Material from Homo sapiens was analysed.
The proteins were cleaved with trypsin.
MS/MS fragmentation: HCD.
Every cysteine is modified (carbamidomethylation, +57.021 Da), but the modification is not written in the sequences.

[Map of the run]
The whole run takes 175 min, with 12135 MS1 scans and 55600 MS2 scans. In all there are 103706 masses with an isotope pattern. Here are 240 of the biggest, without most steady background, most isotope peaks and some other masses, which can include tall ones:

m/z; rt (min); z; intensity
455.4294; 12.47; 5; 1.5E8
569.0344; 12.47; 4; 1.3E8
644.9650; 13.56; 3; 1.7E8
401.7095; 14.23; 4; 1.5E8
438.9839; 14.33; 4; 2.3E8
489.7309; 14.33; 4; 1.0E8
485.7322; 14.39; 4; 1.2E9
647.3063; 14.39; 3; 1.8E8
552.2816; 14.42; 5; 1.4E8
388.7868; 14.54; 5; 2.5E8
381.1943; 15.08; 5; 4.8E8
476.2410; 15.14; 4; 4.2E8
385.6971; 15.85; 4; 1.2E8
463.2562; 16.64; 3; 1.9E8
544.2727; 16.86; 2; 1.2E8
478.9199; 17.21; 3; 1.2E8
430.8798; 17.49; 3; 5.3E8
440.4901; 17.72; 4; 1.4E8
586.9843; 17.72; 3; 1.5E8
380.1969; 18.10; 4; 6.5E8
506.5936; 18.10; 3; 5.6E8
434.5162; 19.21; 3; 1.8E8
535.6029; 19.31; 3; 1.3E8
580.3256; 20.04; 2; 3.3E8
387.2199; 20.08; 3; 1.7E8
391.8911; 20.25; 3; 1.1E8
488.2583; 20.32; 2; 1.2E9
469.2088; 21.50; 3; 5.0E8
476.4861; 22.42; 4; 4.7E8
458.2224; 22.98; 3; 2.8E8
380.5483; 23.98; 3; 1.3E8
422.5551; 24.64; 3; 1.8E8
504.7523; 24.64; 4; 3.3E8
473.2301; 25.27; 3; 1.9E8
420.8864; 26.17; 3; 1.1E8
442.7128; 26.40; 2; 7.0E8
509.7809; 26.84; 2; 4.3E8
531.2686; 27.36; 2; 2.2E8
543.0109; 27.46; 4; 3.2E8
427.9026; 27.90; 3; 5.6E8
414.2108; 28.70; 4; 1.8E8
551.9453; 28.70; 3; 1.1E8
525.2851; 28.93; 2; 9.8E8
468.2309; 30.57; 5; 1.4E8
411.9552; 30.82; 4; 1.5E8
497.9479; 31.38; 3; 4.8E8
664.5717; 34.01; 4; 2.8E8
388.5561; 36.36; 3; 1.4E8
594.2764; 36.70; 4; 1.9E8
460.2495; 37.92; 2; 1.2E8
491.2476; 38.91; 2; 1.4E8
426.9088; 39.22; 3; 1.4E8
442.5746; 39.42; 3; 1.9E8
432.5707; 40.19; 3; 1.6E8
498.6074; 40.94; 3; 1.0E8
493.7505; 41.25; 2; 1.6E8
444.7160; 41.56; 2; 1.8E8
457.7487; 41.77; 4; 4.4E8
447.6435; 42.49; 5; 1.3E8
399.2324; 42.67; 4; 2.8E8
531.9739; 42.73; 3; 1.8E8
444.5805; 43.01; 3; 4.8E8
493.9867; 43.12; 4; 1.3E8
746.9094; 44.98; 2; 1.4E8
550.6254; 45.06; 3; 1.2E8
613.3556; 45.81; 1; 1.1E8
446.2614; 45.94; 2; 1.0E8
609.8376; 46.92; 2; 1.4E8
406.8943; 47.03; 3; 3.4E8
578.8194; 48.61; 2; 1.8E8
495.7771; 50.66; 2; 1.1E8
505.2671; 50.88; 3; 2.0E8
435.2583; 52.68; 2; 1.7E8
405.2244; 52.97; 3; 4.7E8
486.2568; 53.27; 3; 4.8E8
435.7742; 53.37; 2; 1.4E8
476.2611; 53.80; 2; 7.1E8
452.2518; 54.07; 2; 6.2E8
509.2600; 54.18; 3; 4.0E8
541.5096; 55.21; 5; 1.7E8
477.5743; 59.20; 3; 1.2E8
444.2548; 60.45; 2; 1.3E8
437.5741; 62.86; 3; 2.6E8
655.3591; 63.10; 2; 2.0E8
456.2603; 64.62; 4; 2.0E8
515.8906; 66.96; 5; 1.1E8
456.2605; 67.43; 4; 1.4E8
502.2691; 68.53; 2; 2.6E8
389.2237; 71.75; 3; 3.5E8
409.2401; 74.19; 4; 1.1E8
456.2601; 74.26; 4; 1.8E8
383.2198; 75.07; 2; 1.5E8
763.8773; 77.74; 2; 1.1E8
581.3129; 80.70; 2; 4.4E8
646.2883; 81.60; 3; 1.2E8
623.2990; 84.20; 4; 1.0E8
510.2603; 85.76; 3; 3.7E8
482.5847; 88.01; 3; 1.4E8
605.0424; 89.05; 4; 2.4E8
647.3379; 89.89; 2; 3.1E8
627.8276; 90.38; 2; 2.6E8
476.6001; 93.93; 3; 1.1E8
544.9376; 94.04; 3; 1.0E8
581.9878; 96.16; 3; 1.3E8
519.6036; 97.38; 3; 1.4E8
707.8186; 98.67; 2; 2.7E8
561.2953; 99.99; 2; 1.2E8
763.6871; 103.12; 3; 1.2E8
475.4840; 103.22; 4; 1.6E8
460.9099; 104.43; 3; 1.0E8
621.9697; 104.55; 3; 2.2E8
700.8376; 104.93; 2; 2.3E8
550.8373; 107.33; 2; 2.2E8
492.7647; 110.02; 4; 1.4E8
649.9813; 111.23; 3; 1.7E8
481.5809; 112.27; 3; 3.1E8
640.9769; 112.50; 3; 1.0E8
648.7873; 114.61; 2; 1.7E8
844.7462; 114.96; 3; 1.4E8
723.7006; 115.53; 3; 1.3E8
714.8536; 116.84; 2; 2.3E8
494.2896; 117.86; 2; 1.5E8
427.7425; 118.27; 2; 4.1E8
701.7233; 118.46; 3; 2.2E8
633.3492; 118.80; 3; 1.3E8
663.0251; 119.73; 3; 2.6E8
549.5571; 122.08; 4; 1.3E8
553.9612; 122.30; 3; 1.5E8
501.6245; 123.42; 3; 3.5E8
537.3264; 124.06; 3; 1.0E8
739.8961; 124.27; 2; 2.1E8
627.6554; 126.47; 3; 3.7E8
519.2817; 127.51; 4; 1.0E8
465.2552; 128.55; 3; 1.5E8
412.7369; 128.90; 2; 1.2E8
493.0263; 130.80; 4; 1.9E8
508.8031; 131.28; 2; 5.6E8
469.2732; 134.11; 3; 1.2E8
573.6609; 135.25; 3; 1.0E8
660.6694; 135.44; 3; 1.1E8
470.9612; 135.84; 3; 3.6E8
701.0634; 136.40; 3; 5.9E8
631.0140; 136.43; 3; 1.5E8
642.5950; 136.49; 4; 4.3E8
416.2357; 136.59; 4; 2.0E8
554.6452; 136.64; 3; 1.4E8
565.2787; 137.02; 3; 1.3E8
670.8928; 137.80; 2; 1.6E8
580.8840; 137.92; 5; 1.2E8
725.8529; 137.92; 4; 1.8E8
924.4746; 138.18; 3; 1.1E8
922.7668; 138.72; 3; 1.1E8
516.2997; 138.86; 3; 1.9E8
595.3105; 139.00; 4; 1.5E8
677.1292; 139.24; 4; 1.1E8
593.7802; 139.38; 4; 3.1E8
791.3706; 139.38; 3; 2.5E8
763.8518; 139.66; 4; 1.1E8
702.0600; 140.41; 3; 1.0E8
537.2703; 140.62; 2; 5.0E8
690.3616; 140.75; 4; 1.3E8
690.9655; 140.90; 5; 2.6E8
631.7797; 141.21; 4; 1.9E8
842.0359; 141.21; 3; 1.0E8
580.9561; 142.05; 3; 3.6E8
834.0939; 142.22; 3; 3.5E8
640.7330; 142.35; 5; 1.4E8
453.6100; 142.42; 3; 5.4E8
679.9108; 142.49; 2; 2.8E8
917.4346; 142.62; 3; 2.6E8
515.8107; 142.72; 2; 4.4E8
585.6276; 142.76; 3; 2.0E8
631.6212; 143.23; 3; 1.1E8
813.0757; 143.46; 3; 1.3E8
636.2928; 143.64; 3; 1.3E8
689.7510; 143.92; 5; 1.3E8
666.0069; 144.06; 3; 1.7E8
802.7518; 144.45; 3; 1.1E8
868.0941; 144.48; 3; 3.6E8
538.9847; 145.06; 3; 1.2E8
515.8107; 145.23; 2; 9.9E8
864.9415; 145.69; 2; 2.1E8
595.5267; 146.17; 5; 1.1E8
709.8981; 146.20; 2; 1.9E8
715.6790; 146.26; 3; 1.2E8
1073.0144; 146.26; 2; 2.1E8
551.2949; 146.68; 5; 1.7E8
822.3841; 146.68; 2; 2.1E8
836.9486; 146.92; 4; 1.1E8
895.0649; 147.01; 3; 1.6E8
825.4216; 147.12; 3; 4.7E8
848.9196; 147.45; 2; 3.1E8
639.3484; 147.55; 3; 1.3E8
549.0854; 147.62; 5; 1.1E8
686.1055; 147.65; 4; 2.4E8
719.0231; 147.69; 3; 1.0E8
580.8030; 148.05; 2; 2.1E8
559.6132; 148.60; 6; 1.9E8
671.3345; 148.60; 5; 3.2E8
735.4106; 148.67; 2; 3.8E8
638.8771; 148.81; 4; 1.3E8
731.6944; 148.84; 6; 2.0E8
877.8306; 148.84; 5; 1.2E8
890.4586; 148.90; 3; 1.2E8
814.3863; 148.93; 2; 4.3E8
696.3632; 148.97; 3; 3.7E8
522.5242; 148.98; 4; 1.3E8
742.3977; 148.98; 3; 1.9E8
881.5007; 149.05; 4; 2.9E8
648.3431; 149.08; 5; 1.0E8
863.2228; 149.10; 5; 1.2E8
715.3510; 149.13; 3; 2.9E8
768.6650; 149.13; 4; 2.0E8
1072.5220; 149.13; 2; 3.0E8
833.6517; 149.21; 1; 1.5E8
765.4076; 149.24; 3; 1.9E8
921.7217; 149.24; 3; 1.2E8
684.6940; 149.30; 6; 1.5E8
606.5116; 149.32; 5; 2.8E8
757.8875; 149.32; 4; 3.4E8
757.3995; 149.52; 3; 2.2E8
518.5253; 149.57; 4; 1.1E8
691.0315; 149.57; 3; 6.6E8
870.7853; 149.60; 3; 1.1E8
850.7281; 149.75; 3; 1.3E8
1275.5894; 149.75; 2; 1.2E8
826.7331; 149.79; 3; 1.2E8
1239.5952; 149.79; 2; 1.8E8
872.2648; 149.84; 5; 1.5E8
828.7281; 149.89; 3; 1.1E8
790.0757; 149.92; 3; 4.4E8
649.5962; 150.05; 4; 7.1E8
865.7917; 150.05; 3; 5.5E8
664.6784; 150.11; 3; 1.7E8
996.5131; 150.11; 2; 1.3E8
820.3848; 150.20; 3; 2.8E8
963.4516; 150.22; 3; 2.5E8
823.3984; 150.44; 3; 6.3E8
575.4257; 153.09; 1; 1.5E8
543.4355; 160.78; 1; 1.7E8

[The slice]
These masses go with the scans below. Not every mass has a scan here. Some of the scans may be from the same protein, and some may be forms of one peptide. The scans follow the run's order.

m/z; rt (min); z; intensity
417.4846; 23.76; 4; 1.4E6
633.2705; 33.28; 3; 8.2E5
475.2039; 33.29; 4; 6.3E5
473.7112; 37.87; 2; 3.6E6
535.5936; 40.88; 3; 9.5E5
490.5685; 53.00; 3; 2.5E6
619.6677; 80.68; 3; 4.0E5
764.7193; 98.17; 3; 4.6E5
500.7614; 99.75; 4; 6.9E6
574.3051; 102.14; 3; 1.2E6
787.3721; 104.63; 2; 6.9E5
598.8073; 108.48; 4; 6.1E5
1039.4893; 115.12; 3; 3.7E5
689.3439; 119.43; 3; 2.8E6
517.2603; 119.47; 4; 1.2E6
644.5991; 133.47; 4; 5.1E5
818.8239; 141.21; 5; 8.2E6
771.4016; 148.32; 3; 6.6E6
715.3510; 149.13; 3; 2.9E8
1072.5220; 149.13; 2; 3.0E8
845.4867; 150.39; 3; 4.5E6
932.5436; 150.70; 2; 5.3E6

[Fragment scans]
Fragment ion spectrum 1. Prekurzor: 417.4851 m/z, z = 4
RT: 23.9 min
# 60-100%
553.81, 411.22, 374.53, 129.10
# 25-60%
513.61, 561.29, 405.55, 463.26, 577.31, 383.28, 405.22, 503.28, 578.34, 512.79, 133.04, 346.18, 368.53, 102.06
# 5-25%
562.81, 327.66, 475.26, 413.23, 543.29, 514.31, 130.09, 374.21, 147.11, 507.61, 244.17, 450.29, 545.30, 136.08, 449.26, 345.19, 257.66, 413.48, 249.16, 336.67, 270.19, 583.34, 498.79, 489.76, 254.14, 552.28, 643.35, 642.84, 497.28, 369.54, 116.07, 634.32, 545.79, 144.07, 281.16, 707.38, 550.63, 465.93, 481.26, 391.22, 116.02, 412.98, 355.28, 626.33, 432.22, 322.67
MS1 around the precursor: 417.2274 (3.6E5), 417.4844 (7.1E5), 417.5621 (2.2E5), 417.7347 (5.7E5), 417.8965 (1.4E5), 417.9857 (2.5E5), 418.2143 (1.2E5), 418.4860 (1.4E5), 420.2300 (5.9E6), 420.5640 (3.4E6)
Plausible peptides:
1. RIICPREVENRPK [firm]
Source protein: Beta-chimaerin (CHN2, P52757)
Fragment annotation:
y9-H2O++: 553.81
y1-H2O+: 129.10
b7++: 463.26
b9++: 577.31
b3+: 383.28
b8++: 512.79
imm(C(cam)): 133.04
imm(E): 102.06
y9++: 562.81
b11+++: 475.26
p-NH3++++: 413.23
y4+: 514.31
y1-NH3+: 130.09
y1+: 147.11
b12+++: 507.61
y2+: 244.17
y4++: 257.66
p-NH3++++ isotope: 413.48
b2+: 270.19
y5+: 643.35
y4-NH3+: 497.28
p-H2O++++: 412.98
a3+: 355.28
y5-NH3+: 626.33

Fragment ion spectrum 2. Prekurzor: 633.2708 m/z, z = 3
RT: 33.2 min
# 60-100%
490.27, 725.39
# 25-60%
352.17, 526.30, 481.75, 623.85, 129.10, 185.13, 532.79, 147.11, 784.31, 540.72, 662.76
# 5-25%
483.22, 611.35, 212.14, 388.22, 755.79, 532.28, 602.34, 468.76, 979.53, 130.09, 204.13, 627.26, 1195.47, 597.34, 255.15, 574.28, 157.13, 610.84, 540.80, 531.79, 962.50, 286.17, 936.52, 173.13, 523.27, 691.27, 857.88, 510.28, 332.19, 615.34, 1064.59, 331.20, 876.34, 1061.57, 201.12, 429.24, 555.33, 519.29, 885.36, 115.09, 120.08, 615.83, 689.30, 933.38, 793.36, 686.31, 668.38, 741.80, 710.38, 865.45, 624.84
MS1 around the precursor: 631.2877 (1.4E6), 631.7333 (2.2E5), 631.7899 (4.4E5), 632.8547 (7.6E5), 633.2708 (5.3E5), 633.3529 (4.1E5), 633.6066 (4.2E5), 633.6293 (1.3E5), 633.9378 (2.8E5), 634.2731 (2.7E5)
Plausible peptides:
1. RRSGMDFDDEDGEGPSK [firm]
Source protein: Aryl hydrocarbon receptor nuclear translocator 2 (ARNT2, Q9HBZ2)
Fragment annotation:
b6++: 352.17
y1-H2O+: 129.10
y1+: 147.11
b14++: 784.31
b9++: 540.72
b11++: 662.76
b8++: 483.22
y4+: 388.22
b13++: 755.79
y1-NH3+: 130.09
p-H2O+++: 627.26
y11+: 1195.47
y6+: 574.28
b12++: 691.27
y3+: 331.20
b16++: 876.34
imm(F): 120.08
y7+: 689.30
y9+: 933.38
b6-NH3+: 686.31

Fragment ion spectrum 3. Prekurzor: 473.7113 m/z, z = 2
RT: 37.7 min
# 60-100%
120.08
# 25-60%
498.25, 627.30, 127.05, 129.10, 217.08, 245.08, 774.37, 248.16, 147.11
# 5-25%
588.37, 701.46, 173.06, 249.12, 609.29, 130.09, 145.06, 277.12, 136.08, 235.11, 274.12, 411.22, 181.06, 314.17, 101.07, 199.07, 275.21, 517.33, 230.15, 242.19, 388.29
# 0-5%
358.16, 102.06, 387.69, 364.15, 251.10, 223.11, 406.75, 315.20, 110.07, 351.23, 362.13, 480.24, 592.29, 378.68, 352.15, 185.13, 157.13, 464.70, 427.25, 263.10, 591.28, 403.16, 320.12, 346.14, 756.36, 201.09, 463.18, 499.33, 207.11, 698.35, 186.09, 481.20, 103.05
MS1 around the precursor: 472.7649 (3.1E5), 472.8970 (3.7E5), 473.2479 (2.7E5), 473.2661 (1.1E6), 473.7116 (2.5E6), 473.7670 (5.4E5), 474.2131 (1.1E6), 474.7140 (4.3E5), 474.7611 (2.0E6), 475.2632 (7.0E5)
Plausible peptides:
1. GDFESYTK [firm]
Source protein: Calcium/calmodulin-dependent protein kinase type II subunit alpha (CAMK2A, Q9UQM7)
Fragment annotation:
imm(F): 120.08
y4+: 498.25
y5+: 627.30
y1-H2O+: 129.10
int ES: 217.08
y6+: 774.37
y2+: 248.16
y1+: 147.11
b2+: 173.06
int FE-CO: 249.12
y5-H2O+: 609.29
y1-NH3+: 130.09
a2+: 145.06
int FE: 277.12
imm(Y): 136.08
int DF-CO: 235.11
y3+: 411.22
int ES-H2O: 199.07
y2-H2O+: 230.15
imm(E): 102.06
y6++: 387.69
int FES: 364.15
int SY: 251.10
int SY-CO: 223.11
y4-H2O+: 480.24
y6-H2O++: 378.68
int SYT: 352.15
p-H2O++: 464.70
int DF: 263.10
b3+: 320.12
int FES-H2O: 346.14
y6-H2O+: 756.36

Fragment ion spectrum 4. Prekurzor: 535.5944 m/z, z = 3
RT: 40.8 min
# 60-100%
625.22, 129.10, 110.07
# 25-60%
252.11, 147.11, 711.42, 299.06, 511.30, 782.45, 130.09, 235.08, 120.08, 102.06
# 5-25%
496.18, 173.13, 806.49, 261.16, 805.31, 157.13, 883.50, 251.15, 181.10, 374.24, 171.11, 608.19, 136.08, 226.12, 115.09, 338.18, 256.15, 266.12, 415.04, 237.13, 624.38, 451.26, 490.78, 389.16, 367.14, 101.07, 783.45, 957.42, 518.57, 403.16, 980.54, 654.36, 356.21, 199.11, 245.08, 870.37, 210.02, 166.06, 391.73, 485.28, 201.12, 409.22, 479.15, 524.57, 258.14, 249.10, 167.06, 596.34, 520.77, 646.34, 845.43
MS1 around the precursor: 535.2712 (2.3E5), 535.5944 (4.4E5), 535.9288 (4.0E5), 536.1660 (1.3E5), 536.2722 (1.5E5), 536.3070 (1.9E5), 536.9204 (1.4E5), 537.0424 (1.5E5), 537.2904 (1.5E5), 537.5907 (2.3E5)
Plausible peptides:
1. NHDEEPTASIHLNK [firm]
Source protein: La-related protein 6 (LARP6, Q9BRS8)
Fragment annotation:
b5+: 625.22
y1-H2O+: 129.10
imm(H): 110.07
b2+: 252.11
y1+: 147.11
y6+: 711.42
y4+: 511.30
y7+: 782.45
y1-NH3+: 130.09
b2-NH3+: 235.08
imm(E): 102.06
b4+: 496.18
int SI-CO: 173.13
y2+: 261.16
b7-H2O+: 805.31
y8+: 883.50
int IH: 251.15
int PT-H2O: 181.10
y3+: 374.24
int PT-CO: 171.11
b5-NH3+: 608.19
int SIH: 338.18
y4++: 256.15
y5+: 624.38
int SIHL: 451.26
y9++: 490.78
b3+: 367.14
b7-H2O++: 403.16
y9+: 980.54
y6++: 356.21
int PT: 199.11
int DE: 245.08
y7++: 391.73
int SI: 201.12
int ASIH: 409.22
b4-NH3+: 479.15

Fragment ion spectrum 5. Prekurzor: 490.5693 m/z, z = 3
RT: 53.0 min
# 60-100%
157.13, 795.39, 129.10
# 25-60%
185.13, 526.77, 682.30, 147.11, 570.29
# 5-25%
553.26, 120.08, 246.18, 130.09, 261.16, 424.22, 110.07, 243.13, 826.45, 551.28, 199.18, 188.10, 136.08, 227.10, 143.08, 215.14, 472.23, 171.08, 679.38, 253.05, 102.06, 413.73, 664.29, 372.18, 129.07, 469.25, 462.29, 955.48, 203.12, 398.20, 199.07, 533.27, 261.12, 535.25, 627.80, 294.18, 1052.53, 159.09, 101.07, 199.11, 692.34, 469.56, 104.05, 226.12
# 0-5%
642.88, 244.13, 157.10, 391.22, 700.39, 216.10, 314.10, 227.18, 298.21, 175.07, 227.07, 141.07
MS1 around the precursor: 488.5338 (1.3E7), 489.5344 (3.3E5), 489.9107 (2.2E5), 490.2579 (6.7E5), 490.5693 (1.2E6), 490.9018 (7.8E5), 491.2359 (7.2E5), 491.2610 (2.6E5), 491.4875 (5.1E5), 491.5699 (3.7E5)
Plausible peptides:
1. NTDSPEFKEQFK [firm]
Source protein: Coiled-coil and C2 domain-containing protein 1A (CC2D1A, Q6P1N0)
Fragment annotation:
y1-H2O+: 129.10
y8++: 526.77
y1+: 147.11
y9++: 570.29
imm(F): 120.08
y1-NH3+: 130.09
y6+: 826.45
y4+: 551.28
a2+: 188.10
y5+: 679.38
imm(E): 102.06
y6++: 413.73
y7-H2O++: 469.25
y7+: 955.48
b2-NH3+: 199.07
y4-H2O+: 533.27
y10++: 627.80
y2+: 294.18
y8+: 1052.53
imm(Q): 101.07
b2+: 216.10
b3-NH3+: 314.10
Probably mixed in: ALLEEYNK (2+), giving b2+ 185.13, y2+ 261.16, b3+ 298.21, y3+ 424.22, y4+ 553.26, y5+ 682.30, y6+ 795.39

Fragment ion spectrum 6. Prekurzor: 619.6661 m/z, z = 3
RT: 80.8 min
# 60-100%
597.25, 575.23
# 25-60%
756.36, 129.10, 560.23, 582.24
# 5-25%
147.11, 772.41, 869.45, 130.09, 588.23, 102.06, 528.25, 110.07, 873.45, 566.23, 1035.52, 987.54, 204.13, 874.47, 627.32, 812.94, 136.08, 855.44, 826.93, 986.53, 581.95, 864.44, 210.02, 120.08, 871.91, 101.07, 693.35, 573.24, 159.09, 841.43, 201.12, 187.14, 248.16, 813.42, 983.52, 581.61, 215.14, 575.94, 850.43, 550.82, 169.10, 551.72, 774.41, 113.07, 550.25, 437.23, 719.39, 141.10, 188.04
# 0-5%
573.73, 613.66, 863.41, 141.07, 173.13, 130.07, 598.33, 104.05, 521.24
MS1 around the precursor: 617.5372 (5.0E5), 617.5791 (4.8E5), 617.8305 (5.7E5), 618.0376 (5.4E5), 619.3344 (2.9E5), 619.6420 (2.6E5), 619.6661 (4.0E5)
Plausible peptides:
1. RANADVEIITPRSPMGK as its M+2 isotope [firm]
Source protein: Phospholipid phosphatase-related protein type 4 (PLPPR4, Q7Z2D5)
Fragment annotation:
b7+: 756.36
y1-H2O+: 129.10
y1+: 147.11
y7+: 772.41
b8+: 869.45
y1-NH3+: 130.09
imm(E): 102.06
b5+: 528.25
y2+: 204.13
b6+: 627.32
y16-NH3++: 841.43
y8++: 437.23
imm(M): 104.05

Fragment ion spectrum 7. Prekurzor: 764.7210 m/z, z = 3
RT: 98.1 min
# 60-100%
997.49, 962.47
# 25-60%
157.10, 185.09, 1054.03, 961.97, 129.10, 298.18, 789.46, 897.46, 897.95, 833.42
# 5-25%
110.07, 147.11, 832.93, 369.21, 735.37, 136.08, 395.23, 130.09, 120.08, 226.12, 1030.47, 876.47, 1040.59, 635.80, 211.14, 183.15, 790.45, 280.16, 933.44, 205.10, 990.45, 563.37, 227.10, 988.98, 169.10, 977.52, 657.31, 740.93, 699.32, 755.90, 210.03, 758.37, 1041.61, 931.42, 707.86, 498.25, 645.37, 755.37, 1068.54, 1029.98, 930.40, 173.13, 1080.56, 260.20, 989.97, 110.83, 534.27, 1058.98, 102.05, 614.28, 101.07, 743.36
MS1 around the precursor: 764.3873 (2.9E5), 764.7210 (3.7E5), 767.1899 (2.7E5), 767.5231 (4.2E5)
Plausible peptides:
1. SPLAEEGRLNCSTSPEIFRK as its M+1 isotope [firm]
Source protein: La-related protein 6 (LARP6, Q9BRS8)
Fragment annotation:
y17++: 997.49
y16++ isotope: 962.47
a2+: 157.10
b2+: 185.09
y18++: 1054.03
y16++: 961.97
y1-H2O+: 129.10
b3+: 298.18
y6+: 789.46
y15++: 897.46
y1+: 147.11
y14++: 832.93
b4+: 369.21
y19+++: 735.37
y6++: 395.23
y1-NH3+: 130.09
imm(F): 120.08
int PL: 211.14
int PL-CO: 183.15
b3-H2O+: 280.16
y4+: 563.37
int PE: 227.10
y17-NH3++: 988.98
y8+: 977.52
b13-H2O++: 699.32
p-H2O+++: 758.37
b5+: 498.25
b10++: 534.27
imm(E): 102.05
b11++: 614.28

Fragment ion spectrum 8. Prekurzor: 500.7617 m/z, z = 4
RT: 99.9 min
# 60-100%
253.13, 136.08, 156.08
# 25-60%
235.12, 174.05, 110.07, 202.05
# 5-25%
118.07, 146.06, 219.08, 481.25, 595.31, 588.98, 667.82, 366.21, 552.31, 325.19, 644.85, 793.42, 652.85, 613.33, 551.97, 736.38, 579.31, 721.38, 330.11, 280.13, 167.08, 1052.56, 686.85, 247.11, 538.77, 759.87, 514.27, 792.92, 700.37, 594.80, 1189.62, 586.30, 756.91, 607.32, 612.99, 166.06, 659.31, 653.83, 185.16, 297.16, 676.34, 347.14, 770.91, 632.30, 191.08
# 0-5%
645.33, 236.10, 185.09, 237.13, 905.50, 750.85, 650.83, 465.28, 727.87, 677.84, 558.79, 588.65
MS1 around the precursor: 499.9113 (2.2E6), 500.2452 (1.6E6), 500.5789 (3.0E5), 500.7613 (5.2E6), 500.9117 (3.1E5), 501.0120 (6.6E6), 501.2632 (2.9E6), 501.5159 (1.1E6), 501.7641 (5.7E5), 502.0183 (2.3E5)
Plausible peptides:
1. W[+31.9898]QIVHFHRSGAPSVLPH [good]
Source protein: Calcium/calmodulin-dependent protein kinase type II subunit alpha (CAMK2A, Q9UQM7)
Fragment annotation:
y2+: 253.13
y1+: 156.08
y2-H2O+: 235.12
imm(H): 110.07
y13+++: 481.25
b11-NH3++: 667.82
y3+: 366.21
y5+: 552.31
y6++: 325.19
y12++: 652.85
y15+++: 551.97
y11++: 579.31
y13++: 721.38
b2-NH3+: 330.11
int PS-H2O: 167.08
b13-NH3++: 759.87
y14+++: 514.27
b11++: 676.34
b2+: 347.14
y14++: 770.91
b10-NH3++: 632.30
a1+: 191.08
int PS: 185.09
int VH: 237.13
y4+: 465.28

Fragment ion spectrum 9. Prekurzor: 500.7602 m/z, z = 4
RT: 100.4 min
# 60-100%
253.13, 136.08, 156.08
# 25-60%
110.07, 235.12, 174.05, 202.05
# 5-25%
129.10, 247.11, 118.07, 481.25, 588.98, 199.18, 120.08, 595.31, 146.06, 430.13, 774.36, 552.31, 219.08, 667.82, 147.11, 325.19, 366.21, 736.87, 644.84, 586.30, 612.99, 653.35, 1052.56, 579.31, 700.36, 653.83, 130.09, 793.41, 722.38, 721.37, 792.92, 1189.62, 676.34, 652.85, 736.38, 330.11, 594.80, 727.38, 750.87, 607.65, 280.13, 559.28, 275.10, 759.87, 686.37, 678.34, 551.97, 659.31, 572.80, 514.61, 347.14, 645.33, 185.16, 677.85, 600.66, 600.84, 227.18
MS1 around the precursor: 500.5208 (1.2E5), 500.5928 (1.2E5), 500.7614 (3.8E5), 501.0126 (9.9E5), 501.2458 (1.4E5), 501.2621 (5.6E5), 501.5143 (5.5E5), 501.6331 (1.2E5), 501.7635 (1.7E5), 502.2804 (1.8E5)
Same precursor as scan 8. Shared peaks include that scan's y3+, y5+, y6++, y11++, y12++, y13++, y13+++ and y15+++.
Plausible peptides:
1. W[+31.9898]QIVHFHRSGAPSVLPH [good]
Source protein: Calcium/calmodulin-dependent protein kinase type II subunit alpha (CAMK2A, Q9UQM7)
Fragment annotation:
y2+: 253.13
y1+: 156.08
imm(H): 110.07
y2-H2O+: 235.12
y13+++: 481.25
imm(F): 120.08
y5+: 552.31
b11-NH3++: 667.82
y6++: 325.19
y3+: 366.21
y12++ isotope: 653.35
y11++: 579.31
y13++: 721.37
b11++: 676.34
y12++: 652.85
b2-NH3+: 330.11
b4+: 559.28
b13-NH3++: 759.87
b5-H2O+: 678.34
y15+++: 551.97
b2+: 347.14

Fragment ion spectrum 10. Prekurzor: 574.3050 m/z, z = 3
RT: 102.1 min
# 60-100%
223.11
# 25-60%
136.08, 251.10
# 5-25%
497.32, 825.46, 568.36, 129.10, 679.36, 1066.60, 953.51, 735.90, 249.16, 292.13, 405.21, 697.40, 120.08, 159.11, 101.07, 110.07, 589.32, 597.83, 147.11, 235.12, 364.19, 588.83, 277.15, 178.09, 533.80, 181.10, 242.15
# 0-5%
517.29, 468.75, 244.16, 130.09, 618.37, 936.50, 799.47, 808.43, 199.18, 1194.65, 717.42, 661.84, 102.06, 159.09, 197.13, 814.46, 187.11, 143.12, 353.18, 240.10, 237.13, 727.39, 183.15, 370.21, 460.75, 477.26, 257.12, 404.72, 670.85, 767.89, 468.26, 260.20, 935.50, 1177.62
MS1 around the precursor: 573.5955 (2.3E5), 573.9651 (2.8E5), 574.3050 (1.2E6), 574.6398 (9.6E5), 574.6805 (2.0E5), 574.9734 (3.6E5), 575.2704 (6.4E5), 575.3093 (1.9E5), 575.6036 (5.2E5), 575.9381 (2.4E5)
Plausible peptides:
1. SYLYQLQQEAPRPK [firm]
Source protein: Beta-chimaerin (CHN2, P52757)
Fragment annotation:
a2+: 223.11
imm(Y): 136.08
b2+: 251.10
y4+: 497.32
y7+: 825.46
y5+: 568.36
y1-H2O+: 129.10
y11++: 679.36
y9+: 1066.60
y8+: 953.51
y12++: 735.90
y4++: 249.16
int YQ: 292.13
int LYQ: 405.21
y6+: 697.40
imm(Q): 101.07
y10-NH3++: 589.32
y10++: 597.83
y1+: 147.11
b3+: 364.19
y10-H2O++: 588.83
int YL: 277.15
y9++: 533.80
int QL: 242.15
y2+: 244.16
y1-NH3+: 130.09
y7-NH3+: 808.43
y10+: 1194.65
imm(E): 102.06
y12-NH3++: 727.39
int QLQ: 370.21
y8++: 477.26
int QQ: 257.12
y7-NH3++: 404.72
y11-NH3++: 670.85
y8-H2O++: 468.26
y8-H2O+: 935.50
y10-NH3+: 1177.62

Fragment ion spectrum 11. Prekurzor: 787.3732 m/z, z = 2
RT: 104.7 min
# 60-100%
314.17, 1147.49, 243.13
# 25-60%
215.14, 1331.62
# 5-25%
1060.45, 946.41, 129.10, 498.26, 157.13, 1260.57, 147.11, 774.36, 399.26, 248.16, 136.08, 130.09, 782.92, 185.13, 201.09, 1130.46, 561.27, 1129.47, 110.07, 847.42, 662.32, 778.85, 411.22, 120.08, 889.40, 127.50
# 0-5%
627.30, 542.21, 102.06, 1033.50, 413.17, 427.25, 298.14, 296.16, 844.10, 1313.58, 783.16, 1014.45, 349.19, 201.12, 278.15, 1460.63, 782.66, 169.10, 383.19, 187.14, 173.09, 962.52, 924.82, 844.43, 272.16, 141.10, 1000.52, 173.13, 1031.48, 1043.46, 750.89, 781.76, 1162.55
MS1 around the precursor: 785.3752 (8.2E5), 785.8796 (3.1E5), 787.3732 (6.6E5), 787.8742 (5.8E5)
Against scan 3, the neutral mass is about 627.32 Da heavier. Recurring here: that scan's y1+, y2+, y3+, y4+, y5+ and y6+.
Plausible peptides:
1. IEAISNGDFESYTK [firm]
Source protein: Calcium/calmodulin-dependent protein kinase type II subunit alpha (CAMK2A, Q9UQM7)
Fragment annotation:
b3+: 314.17
y10+: 1147.49
b2+: 243.13
a2+: 215.14
y12+: 1331.62
y9+: 1060.45
y8+: 946.41
y1-H2O+: 129.10
y4+: 498.26
int AI-CO: 157.13
y11+: 1260.57
y1+: 147.11
y6+: 774.36
a4+: 399.26
y2+: 248.16
imm(Y): 136.08
y1-NH3+: 130.09
int AI: 185.13
int EA: 201.09
y10-NH3+: 1130.46
y10-H2O+: 1129.47
p-NH3++: 778.85
y3+: 411.22
imm(F): 120.08
y7+: 889.40
y5+: 627.30
imm(E): 102.06
b4+: 427.25
b3-H2O+: 296.16
int IS: 201.12
int EA-CO: 173.09
int AIS: 272.16
int IS-CO: 173.13

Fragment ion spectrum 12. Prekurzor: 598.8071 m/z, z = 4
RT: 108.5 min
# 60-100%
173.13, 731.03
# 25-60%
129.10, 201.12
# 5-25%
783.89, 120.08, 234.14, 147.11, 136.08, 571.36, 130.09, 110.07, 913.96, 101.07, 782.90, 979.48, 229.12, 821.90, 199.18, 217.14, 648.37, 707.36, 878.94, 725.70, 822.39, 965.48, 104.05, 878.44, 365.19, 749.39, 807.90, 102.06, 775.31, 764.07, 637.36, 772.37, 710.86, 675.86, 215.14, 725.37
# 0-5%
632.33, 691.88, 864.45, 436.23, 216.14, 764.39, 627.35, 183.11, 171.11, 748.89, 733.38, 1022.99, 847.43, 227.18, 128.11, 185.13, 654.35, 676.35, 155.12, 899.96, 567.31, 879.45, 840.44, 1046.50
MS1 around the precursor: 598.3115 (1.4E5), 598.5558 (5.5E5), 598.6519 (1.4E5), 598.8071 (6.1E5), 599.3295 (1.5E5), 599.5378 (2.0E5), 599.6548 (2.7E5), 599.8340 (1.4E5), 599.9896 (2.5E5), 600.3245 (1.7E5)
Plausible peptides:
1. TVACNRSNSQPRIMQVIAMSK as its M+1 isotope [good]
Source protein: Phospholipid phosphatase-related protein type 4 (PLPPR4, Q7Z2D5)
Fragment annotation:
a2+: 173.13
y19+++: 731.03
y1-H2O+: 129.10
b2+: 201.12
y2+: 234.14
y1+: 147.11
y1-NH3+: 130.09
imm(Q): 101.07
y6+: 648.37
y18+++: 707.36
imm(M): 104.05
y3+: 365.19
y20+++: 764.07
y11++: 637.36
y4+: 436.23
y2-H2O+: 216.14
b2-H2O+: 183.11
int VA: 171.11
int IA: 185.13
b18+++: 676.35

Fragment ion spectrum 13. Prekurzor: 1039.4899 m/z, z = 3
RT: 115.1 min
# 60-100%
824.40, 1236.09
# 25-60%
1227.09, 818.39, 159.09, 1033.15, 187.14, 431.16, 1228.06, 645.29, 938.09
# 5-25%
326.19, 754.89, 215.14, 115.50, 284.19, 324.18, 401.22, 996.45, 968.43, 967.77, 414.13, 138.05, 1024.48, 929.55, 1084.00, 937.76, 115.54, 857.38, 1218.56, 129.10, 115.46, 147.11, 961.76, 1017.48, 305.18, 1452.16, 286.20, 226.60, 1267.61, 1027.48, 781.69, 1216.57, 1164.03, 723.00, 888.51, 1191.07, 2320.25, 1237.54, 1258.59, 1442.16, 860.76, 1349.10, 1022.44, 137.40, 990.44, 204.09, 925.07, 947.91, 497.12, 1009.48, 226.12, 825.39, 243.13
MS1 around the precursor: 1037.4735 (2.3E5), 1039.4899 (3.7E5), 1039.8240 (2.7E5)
Plausible peptides: unassigned

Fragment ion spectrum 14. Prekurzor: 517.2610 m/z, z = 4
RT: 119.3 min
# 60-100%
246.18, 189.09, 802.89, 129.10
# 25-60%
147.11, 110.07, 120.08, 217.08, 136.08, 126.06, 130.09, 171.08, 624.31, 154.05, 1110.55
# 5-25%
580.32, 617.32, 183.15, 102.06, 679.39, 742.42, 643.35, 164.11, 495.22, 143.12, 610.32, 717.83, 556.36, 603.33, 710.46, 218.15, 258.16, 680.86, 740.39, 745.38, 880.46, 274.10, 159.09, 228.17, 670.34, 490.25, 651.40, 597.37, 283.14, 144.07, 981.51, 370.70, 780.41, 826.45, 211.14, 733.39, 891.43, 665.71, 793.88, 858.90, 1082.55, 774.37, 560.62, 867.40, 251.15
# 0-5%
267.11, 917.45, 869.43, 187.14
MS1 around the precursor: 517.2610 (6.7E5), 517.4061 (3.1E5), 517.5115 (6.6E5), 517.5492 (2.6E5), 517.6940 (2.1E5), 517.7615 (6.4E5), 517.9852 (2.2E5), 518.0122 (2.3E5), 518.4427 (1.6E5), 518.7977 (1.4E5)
Plausible peptides:
1. SEGLYRVSGFTEHIEDVK [firm]
Source protein: Beta-chimaerin (CHN2, P52757)
Fragment annotation:
y2+: 246.18
a2+: 189.09
y1-H2O+: 129.10
y1+: 147.11
imm(H): 110.07
imm(F): 120.08
b2+: 217.08
imm(Y): 136.08
y1-NH3+: 130.09
y16+++: 617.32
imm(E): 102.06
int HIED: 495.22
y5+: 603.33
y6+: 740.39
b3+: 274.10
y2-H2O+: 228.17
y4+: 490.25
y6++: 370.70
y14+++: 560.62
int HI: 251.15
int EH: 267.11
y7+: 869.43

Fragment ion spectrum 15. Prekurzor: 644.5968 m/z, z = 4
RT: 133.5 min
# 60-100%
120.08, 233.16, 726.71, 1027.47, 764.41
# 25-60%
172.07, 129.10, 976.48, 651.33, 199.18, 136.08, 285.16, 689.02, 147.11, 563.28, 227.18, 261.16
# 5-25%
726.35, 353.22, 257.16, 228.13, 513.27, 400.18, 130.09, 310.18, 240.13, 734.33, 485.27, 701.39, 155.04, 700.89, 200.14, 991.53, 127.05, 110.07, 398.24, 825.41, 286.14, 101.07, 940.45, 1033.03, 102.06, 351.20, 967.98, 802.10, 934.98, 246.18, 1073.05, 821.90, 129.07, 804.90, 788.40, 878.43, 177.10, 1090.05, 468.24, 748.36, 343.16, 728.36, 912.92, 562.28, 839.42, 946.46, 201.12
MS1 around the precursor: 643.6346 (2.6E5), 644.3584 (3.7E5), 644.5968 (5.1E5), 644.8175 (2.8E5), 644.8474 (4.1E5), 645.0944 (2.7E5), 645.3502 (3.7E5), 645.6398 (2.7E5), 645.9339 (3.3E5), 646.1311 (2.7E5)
Plausible peptides:
1. GNIILIPERSNSPENTRNIFYK [good]
Source protein: Phospholipid phosphatase-related protein type 4 (PLPPR4, Q7Z2D5)
Fragment annotation:
imm(F): 120.08
y18+++: 726.71
y19+++: 764.41
b2+: 172.07
y1-H2O+: 129.10
y16++: 976.48
y16+++: 651.33
int II-CO: 199.18
imm(Y): 136.08
b3+: 285.16
y17+++: 689.02
y1+: 147.11
int II: 227.18
a3+: 257.16
int NI: 228.13
y1-NH3+: 130.09
y2+: 310.18
b2-NH3+: 155.04
int NI-CO: 200.14
b4+: 398.24
y17++: 1033.03
imm(E): 102.06
y16-NH3++: 967.98
y20+++: 802.10
Probably mixed in: FLSDVYPDGFK (2+), giving b2+ 261.16, y3+ 351.20, y5+ 563.28, y6+ 726.35, y7+ 825.41, y9+ 1027.47

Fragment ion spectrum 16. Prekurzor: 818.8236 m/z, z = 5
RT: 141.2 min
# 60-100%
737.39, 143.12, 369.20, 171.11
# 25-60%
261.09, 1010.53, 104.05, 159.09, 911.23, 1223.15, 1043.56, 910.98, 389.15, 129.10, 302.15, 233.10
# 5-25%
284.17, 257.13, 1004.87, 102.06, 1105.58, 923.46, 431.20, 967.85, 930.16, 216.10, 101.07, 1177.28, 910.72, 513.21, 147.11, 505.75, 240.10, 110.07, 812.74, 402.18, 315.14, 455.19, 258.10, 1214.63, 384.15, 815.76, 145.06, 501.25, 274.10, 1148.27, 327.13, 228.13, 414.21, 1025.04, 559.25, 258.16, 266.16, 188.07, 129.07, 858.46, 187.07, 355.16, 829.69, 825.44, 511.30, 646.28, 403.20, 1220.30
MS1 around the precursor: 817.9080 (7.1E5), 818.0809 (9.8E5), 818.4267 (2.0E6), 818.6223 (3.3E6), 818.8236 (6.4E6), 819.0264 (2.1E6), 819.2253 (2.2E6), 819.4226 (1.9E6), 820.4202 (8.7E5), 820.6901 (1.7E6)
Plausible peptides:
1. AVMEQSGAWVQLSQKPEGINLQERVVTVSGEPEQVHK as its M+2 isotope [good]
Source protein: RNA-binding protein Nova-2 (NOVA2, Q9UNW9)
Fragment annotation:
y6+: 737.39
a2+: 143.12
y6++: 369.20
b2+: 171.11
int ME: 261.09
y27+++: 1010.53
imm(M): 104.05
imm(W): 159.09
y22++: 1223.15
y28+++: 1043.56
int MEQ: 389.15
y1-H2O+: 129.10
b3+: 302.15
int ME-CO: 233.10
y2+: 284.17
imm(E): 102.06
y29+++: 1105.58
y8+: 923.46
b4+: 431.20
y26+++: 967.85
y25+++: 930.16
int QS: 216.10
imm(Q): 101.07
y32+++: 1177.28
y1+: 147.11
y9++: 505.75
imm(H): 110.07
int SGAW: 402.18
int GAW: 315.14
y22-NH3++: 1214.63
y22+++: 815.76
int SG: 145.06
int SGE: 274.10
y31+++: 1148.27
int VQ: 228.13
int WVQ: 414.21
y18++: 1025.04
b5+: 559.25
y2-H2O+: 266.16
int GA: 129.07
y23+++: 858.46
int EG: 187.07
int PEQ: 355.16
y4+: 511.30
b6+: 646.28
a4+: 403.20

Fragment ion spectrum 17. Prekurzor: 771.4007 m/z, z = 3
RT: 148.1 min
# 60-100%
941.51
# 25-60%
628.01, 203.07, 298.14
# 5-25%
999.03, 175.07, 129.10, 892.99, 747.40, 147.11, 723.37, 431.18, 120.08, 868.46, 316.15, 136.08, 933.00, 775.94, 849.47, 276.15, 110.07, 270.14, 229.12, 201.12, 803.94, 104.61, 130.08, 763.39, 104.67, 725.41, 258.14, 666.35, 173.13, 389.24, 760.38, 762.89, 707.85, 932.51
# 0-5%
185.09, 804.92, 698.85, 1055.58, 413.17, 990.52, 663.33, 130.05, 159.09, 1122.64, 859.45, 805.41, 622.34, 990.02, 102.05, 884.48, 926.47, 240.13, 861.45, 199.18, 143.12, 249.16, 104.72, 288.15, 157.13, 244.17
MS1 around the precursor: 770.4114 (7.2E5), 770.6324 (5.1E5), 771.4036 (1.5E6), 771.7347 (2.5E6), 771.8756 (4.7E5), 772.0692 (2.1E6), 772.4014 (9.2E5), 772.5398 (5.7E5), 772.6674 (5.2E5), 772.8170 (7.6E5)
Plausible peptides:
1. DSLDPSFTHALRLVNQEIEK [firm]
Source protein: KH domain-containing, RNA-binding, signal transduction-associated protein 3 (KHDRBS3, O75525)
Fragment annotation:
y16++: 941.51
b2+: 203.07
b3-H2O+: 298.14
y17++: 999.03
a2+: 175.07
y1-H2O+: 129.10
y15++: 892.99
y1+: 147.11
b4+: 431.18
imm(F): 120.08
b3+: 316.15
y16-NH3++: 933.00
y13++: 775.94
y14++: 849.47
y2+: 276.15
imm(H): 110.07
int LD: 229.12
int SL: 201.12
y1-NH3+: 130.08
y12++: 725.41
y2-H2O+: 258.14
y17+++: 666.35
int SL-CO: 173.13
y3+: 389.24
y6+: 760.38
y16-H2O++: 932.51
int PS: 185.09
y18++: 1055.58
b4-H2O+: 413.17
y17-NH3++: 990.52
y7+: 859.45
y17-H2O++: 990.02
imm(E): 102.05
y15-NH3++: 884.48
a3+: 288.15

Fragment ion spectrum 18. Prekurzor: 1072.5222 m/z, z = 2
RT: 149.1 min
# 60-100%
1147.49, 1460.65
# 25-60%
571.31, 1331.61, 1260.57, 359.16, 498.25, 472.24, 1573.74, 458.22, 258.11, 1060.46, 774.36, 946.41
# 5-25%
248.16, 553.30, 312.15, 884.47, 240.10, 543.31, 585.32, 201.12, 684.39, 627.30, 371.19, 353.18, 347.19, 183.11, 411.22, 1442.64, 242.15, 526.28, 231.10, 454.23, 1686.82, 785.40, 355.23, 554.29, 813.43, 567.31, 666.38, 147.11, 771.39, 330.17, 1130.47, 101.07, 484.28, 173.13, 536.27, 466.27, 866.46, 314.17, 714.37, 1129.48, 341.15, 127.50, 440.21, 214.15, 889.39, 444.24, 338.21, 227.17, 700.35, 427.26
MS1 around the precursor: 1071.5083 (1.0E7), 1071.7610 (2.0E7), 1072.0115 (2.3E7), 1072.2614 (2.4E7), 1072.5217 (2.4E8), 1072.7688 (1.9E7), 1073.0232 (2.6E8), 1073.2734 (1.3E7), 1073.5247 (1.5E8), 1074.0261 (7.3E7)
Relative to scan 11, this peptide measures about 570.30 Da heavier. The peaks in common include scan 11's y5+, y6+, y7+, y8+, y9+, y10+, y11+ and y12+. Moved by the same mass: scan 11's b2+ to 813.43 (b7+ here), b3+ to 884.47 (b8+ here).
Plausible peptides:
1. VTEQLIEAISNGDFESYTK [firm]
Source protein: Calcium/calmodulin-dependent protein kinase type II subunit alpha (CAMK2A, Q9UQM7)
Fragment annotation:
y10+: 1147.49
y13+: 1460.65
b5+: 571.31
y12+: 1331.61
y11+: 1260.57
int TEQ: 359.16
y4+: 498.25
int TEQL: 472.24
y14+: 1573.74
b4+: 458.22
int EQ: 258.11
y9+: 1060.46
y6+: 774.36
y8+: 946.41
y2+: 248.16
b5-H2O+: 553.30
b3-H2O+: 312.15
b8+: 884.47
int EQ-H2O: 240.10
a5+: 543.31
b2+: 201.12
b6+: 684.39
y5+: 627.30
int EQL: 371.19
int EQL-H2O: 353.18
b2-H2O+: 183.11
y3+: 411.22
y13-H2O+: 1442.64
int QL: 242.15
int TE: 231.10
y15+: 1686.82
int QLI: 355.23
b7+: 813.43
b6-H2O+: 666.38
y1+: 147.11
b3+: 330.17
y10-NH3+: 1130.47
imm(Q): 101.07
int EQLI: 484.28
a2+: 173.13
b8-H2O+: 866.46
int IEA: 314.17
y10-H2O+: 1129.48
int TEQ-H2O: 341.15
b4-H2O+: 440.21
int QL-CO: 214.15
y7+: 889.39
int LI: 227.17
int LIEA: 427.26

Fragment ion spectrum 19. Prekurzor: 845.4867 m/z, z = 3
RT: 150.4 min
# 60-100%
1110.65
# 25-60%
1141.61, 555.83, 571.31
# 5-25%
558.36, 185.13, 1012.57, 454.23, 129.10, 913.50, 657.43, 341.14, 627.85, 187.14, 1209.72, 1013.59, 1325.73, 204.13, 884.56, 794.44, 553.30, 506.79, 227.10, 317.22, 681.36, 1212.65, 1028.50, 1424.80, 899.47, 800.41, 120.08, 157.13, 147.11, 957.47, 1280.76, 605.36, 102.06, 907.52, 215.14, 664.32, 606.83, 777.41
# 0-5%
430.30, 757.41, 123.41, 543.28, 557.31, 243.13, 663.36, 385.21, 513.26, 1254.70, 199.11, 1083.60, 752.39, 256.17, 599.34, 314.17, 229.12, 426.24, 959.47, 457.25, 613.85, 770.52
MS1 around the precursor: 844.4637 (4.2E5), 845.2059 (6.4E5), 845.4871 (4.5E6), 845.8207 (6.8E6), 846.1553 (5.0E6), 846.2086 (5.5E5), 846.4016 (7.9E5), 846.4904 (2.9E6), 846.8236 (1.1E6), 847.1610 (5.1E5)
Plausible peptides:
1. LAAESAKELVEIAVPENLVGAILGK [firm]
Source protein: RNA-binding protein Nova-2 (NOVA2, Q9UNW9)
Fragment annotation:
y11+: 1110.65
b11+: 1141.61
y11++: 555.83
b11++: 571.31
y6+: 558.36
b2+: 185.13
b10+: 1012.57
b5-H2O+: 454.23
y1-H2O+: 129.10
b9+: 913.50
y7+: 657.43
int PEN: 341.14
b12++: 627.85
y12+: 1209.72
b13+: 1325.73
y2+: 204.13
y9+: 884.56
int PENLV: 553.30
b10++: 506.79
int PE: 227.10
y3+: 317.22
b14+: 1424.80
b8+: 800.41
a2+: 157.13
y1+: 147.11
y13+: 1280.76
y12++: 605.36
imm(E): 102.06
int EL-CO: 215.14
y4+: 430.30
b6+: 543.28
int EL: 243.13
b13++: 663.36
b4+: 385.21
b12+: 1254.70
int PE-CO: 199.11
b3+: 256.17
int EIA: 314.17
int VE: 229.12
b9++: 457.25
y8+: 770.52

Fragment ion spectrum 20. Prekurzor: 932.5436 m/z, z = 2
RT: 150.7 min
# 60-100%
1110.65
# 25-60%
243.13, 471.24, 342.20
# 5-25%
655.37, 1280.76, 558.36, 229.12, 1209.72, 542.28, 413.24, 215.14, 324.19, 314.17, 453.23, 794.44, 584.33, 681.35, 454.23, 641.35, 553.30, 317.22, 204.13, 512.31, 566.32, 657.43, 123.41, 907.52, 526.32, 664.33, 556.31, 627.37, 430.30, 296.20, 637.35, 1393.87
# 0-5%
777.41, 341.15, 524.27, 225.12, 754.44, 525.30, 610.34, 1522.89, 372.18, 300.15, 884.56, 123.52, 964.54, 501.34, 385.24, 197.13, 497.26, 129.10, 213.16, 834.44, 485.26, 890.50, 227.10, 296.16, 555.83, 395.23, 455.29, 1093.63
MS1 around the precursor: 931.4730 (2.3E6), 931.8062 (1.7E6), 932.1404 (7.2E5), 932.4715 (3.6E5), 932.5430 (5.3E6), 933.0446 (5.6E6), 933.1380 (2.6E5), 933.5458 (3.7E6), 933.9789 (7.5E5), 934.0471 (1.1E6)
Compared with scan 19, this peptide measures about 670.37 Da lighter. The peaks in common include scan 19's y4+, y6+, y7+, y9+, y11+, y11++, y12+ and y13+. Moved by the same mass: that scan's b9+ to 243.13 (b2+ here), b10+ to 342.20 (b3+ here), b11+ to 471.24 (b4+ here), b12+ to 584.33 (b5+ here), b13+ to 655.37 (b6+ here).
Plausible peptides:
1. ELVEIAVPENLVGAILGK [firm]
Source protein: RNA-binding protein Nova-2 (NOVA2, Q9UNW9)
Fragment annotation:
y11+: 1110.65
b2+: 243.13
b4+: 471.24
b3+: 342.20
b6+: 655.37
y13+: 1280.76
y6+: 558.36
int VE: 229.12
y12+: 1209.72
int VEIA: 413.24
a2+: 215.14
b3-H2O+: 324.19
int EIA: 314.17
b4-H2O+: 453.23
b5+: 584.33
int PENL: 454.23
int PENLV: 553.30
y3+: 317.22
y2+: 204.13
b5-H2O+: 566.32
y7+: 657.43
a6+: 627.37
y4+: 430.30
b6-H2O+: 637.35
int PEN: 341.15
b2-H2O+: 225.12
b7+: 754.44
y15+: 1522.89
y9+: 884.56
y5+: 501.34
int VP: 197.13
y1-H2O+: 129.10
int LV: 213.16
int PE: 227.10
int EIA-H2O: 296.16
y11++: 555.83
int LVEI: 455.29
y11-NH3+: 1093.63

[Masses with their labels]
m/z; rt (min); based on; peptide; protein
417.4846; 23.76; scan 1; RIICPREVENRPK; CHN2
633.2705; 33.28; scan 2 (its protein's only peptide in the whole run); RRSGMDFDDEDGEGPSK; ARNT2 (rests on one peptide)
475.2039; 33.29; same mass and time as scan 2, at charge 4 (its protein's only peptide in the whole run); RRSGMDFDDEDGEGPSK; ARNT2 (rests on one peptide)
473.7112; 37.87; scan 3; GDFESYTK; CAMK2A
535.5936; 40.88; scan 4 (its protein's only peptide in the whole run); NHDEEPTASIHLNK; LARP6 (rests on one peptide)
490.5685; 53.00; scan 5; NTDSPEFKEQFK; CC2D1A
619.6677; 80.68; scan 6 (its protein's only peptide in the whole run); RANADVEIITPRSPMGK as its M+2 isotope; PLPPR4 (rests on one peptide)
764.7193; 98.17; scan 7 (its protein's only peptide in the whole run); SPLAEEGRLNCSTSPEIFRK as its M+1 isotope; LARP6 (rests on one peptide)
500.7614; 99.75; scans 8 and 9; W[+31.9898]QIVHFHRSGAPSVLPH; CAMK2A
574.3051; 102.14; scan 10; SYLYQLQQEAPRPK; CHN2
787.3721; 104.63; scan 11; IEAISNGDFESYTK; CAMK2A
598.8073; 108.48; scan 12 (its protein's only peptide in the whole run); TVACNRSNSQPRIMQVIAMSK as its M+1 isotope; PLPPR4 (rests on one peptide)
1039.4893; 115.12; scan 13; not assigned; -
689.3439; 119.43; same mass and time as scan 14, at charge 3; SEGLYRVSGFTEHIEDVK; CHN2
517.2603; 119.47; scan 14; SEGLYRVSGFTEHIEDVK; CHN2
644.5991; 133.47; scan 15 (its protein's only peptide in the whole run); GNIILIPERSNSPENTRNIFYK; PLPPR4 (rests on one peptide)
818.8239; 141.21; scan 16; AVMEQSGAWVQLSQKPEGINLQERVVTVSGEPEQVHK as its M+2 isotope; NOVA2
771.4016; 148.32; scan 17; DSLDPSFTHALRLVNQEIEK; KHDRBS3
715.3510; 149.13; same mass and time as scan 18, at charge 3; VTEQLIEAISNGDFESYTK; CAMK2A
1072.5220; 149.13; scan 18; VTEQLIEAISNGDFESYTK; CAMK2A
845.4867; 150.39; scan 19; LAAESAKELVEIAVPENLVGAILGK; NOVA2
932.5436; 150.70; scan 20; ELVEIAVPENLVGAILGK; NOVA2

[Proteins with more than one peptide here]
- Scans 1, 10 and 14: 3 peptides of Beta-chimaerin (CHN2, P52757). These scans cover residues 28-54 and 308-325 of its 468 residues.
- Scans 3, 8, 9, 11 and 18: 4 peptides of Calcium/calmodulin-dependent protein kinase type II subunit alpha (CAMK2A, Q9UQM7). These scans cover residues 353-371 and 462-478 of its 478 residues.
- Scans 4 and 7: 2 peptides of La-related protein 6 (LARP6, Q9BRS8). These scans cover residues 305-318 and 396-415 of its 491 residues.
- Scans 6, 12 and 15: 3 peptides of Phospholipid phosphatase-related protein type 4 (PLPPR4, Q7Z2D5). These scans cover residues 391-407, 564-584 and 732-753 of its 763 residues.
- Scans 16, 19 and 20: 3 peptides of RNA-binding protein Nova-2 (NOVA2, Q9UNW9). These scans cover residues 155-191 and 400-424 of its 492 residues.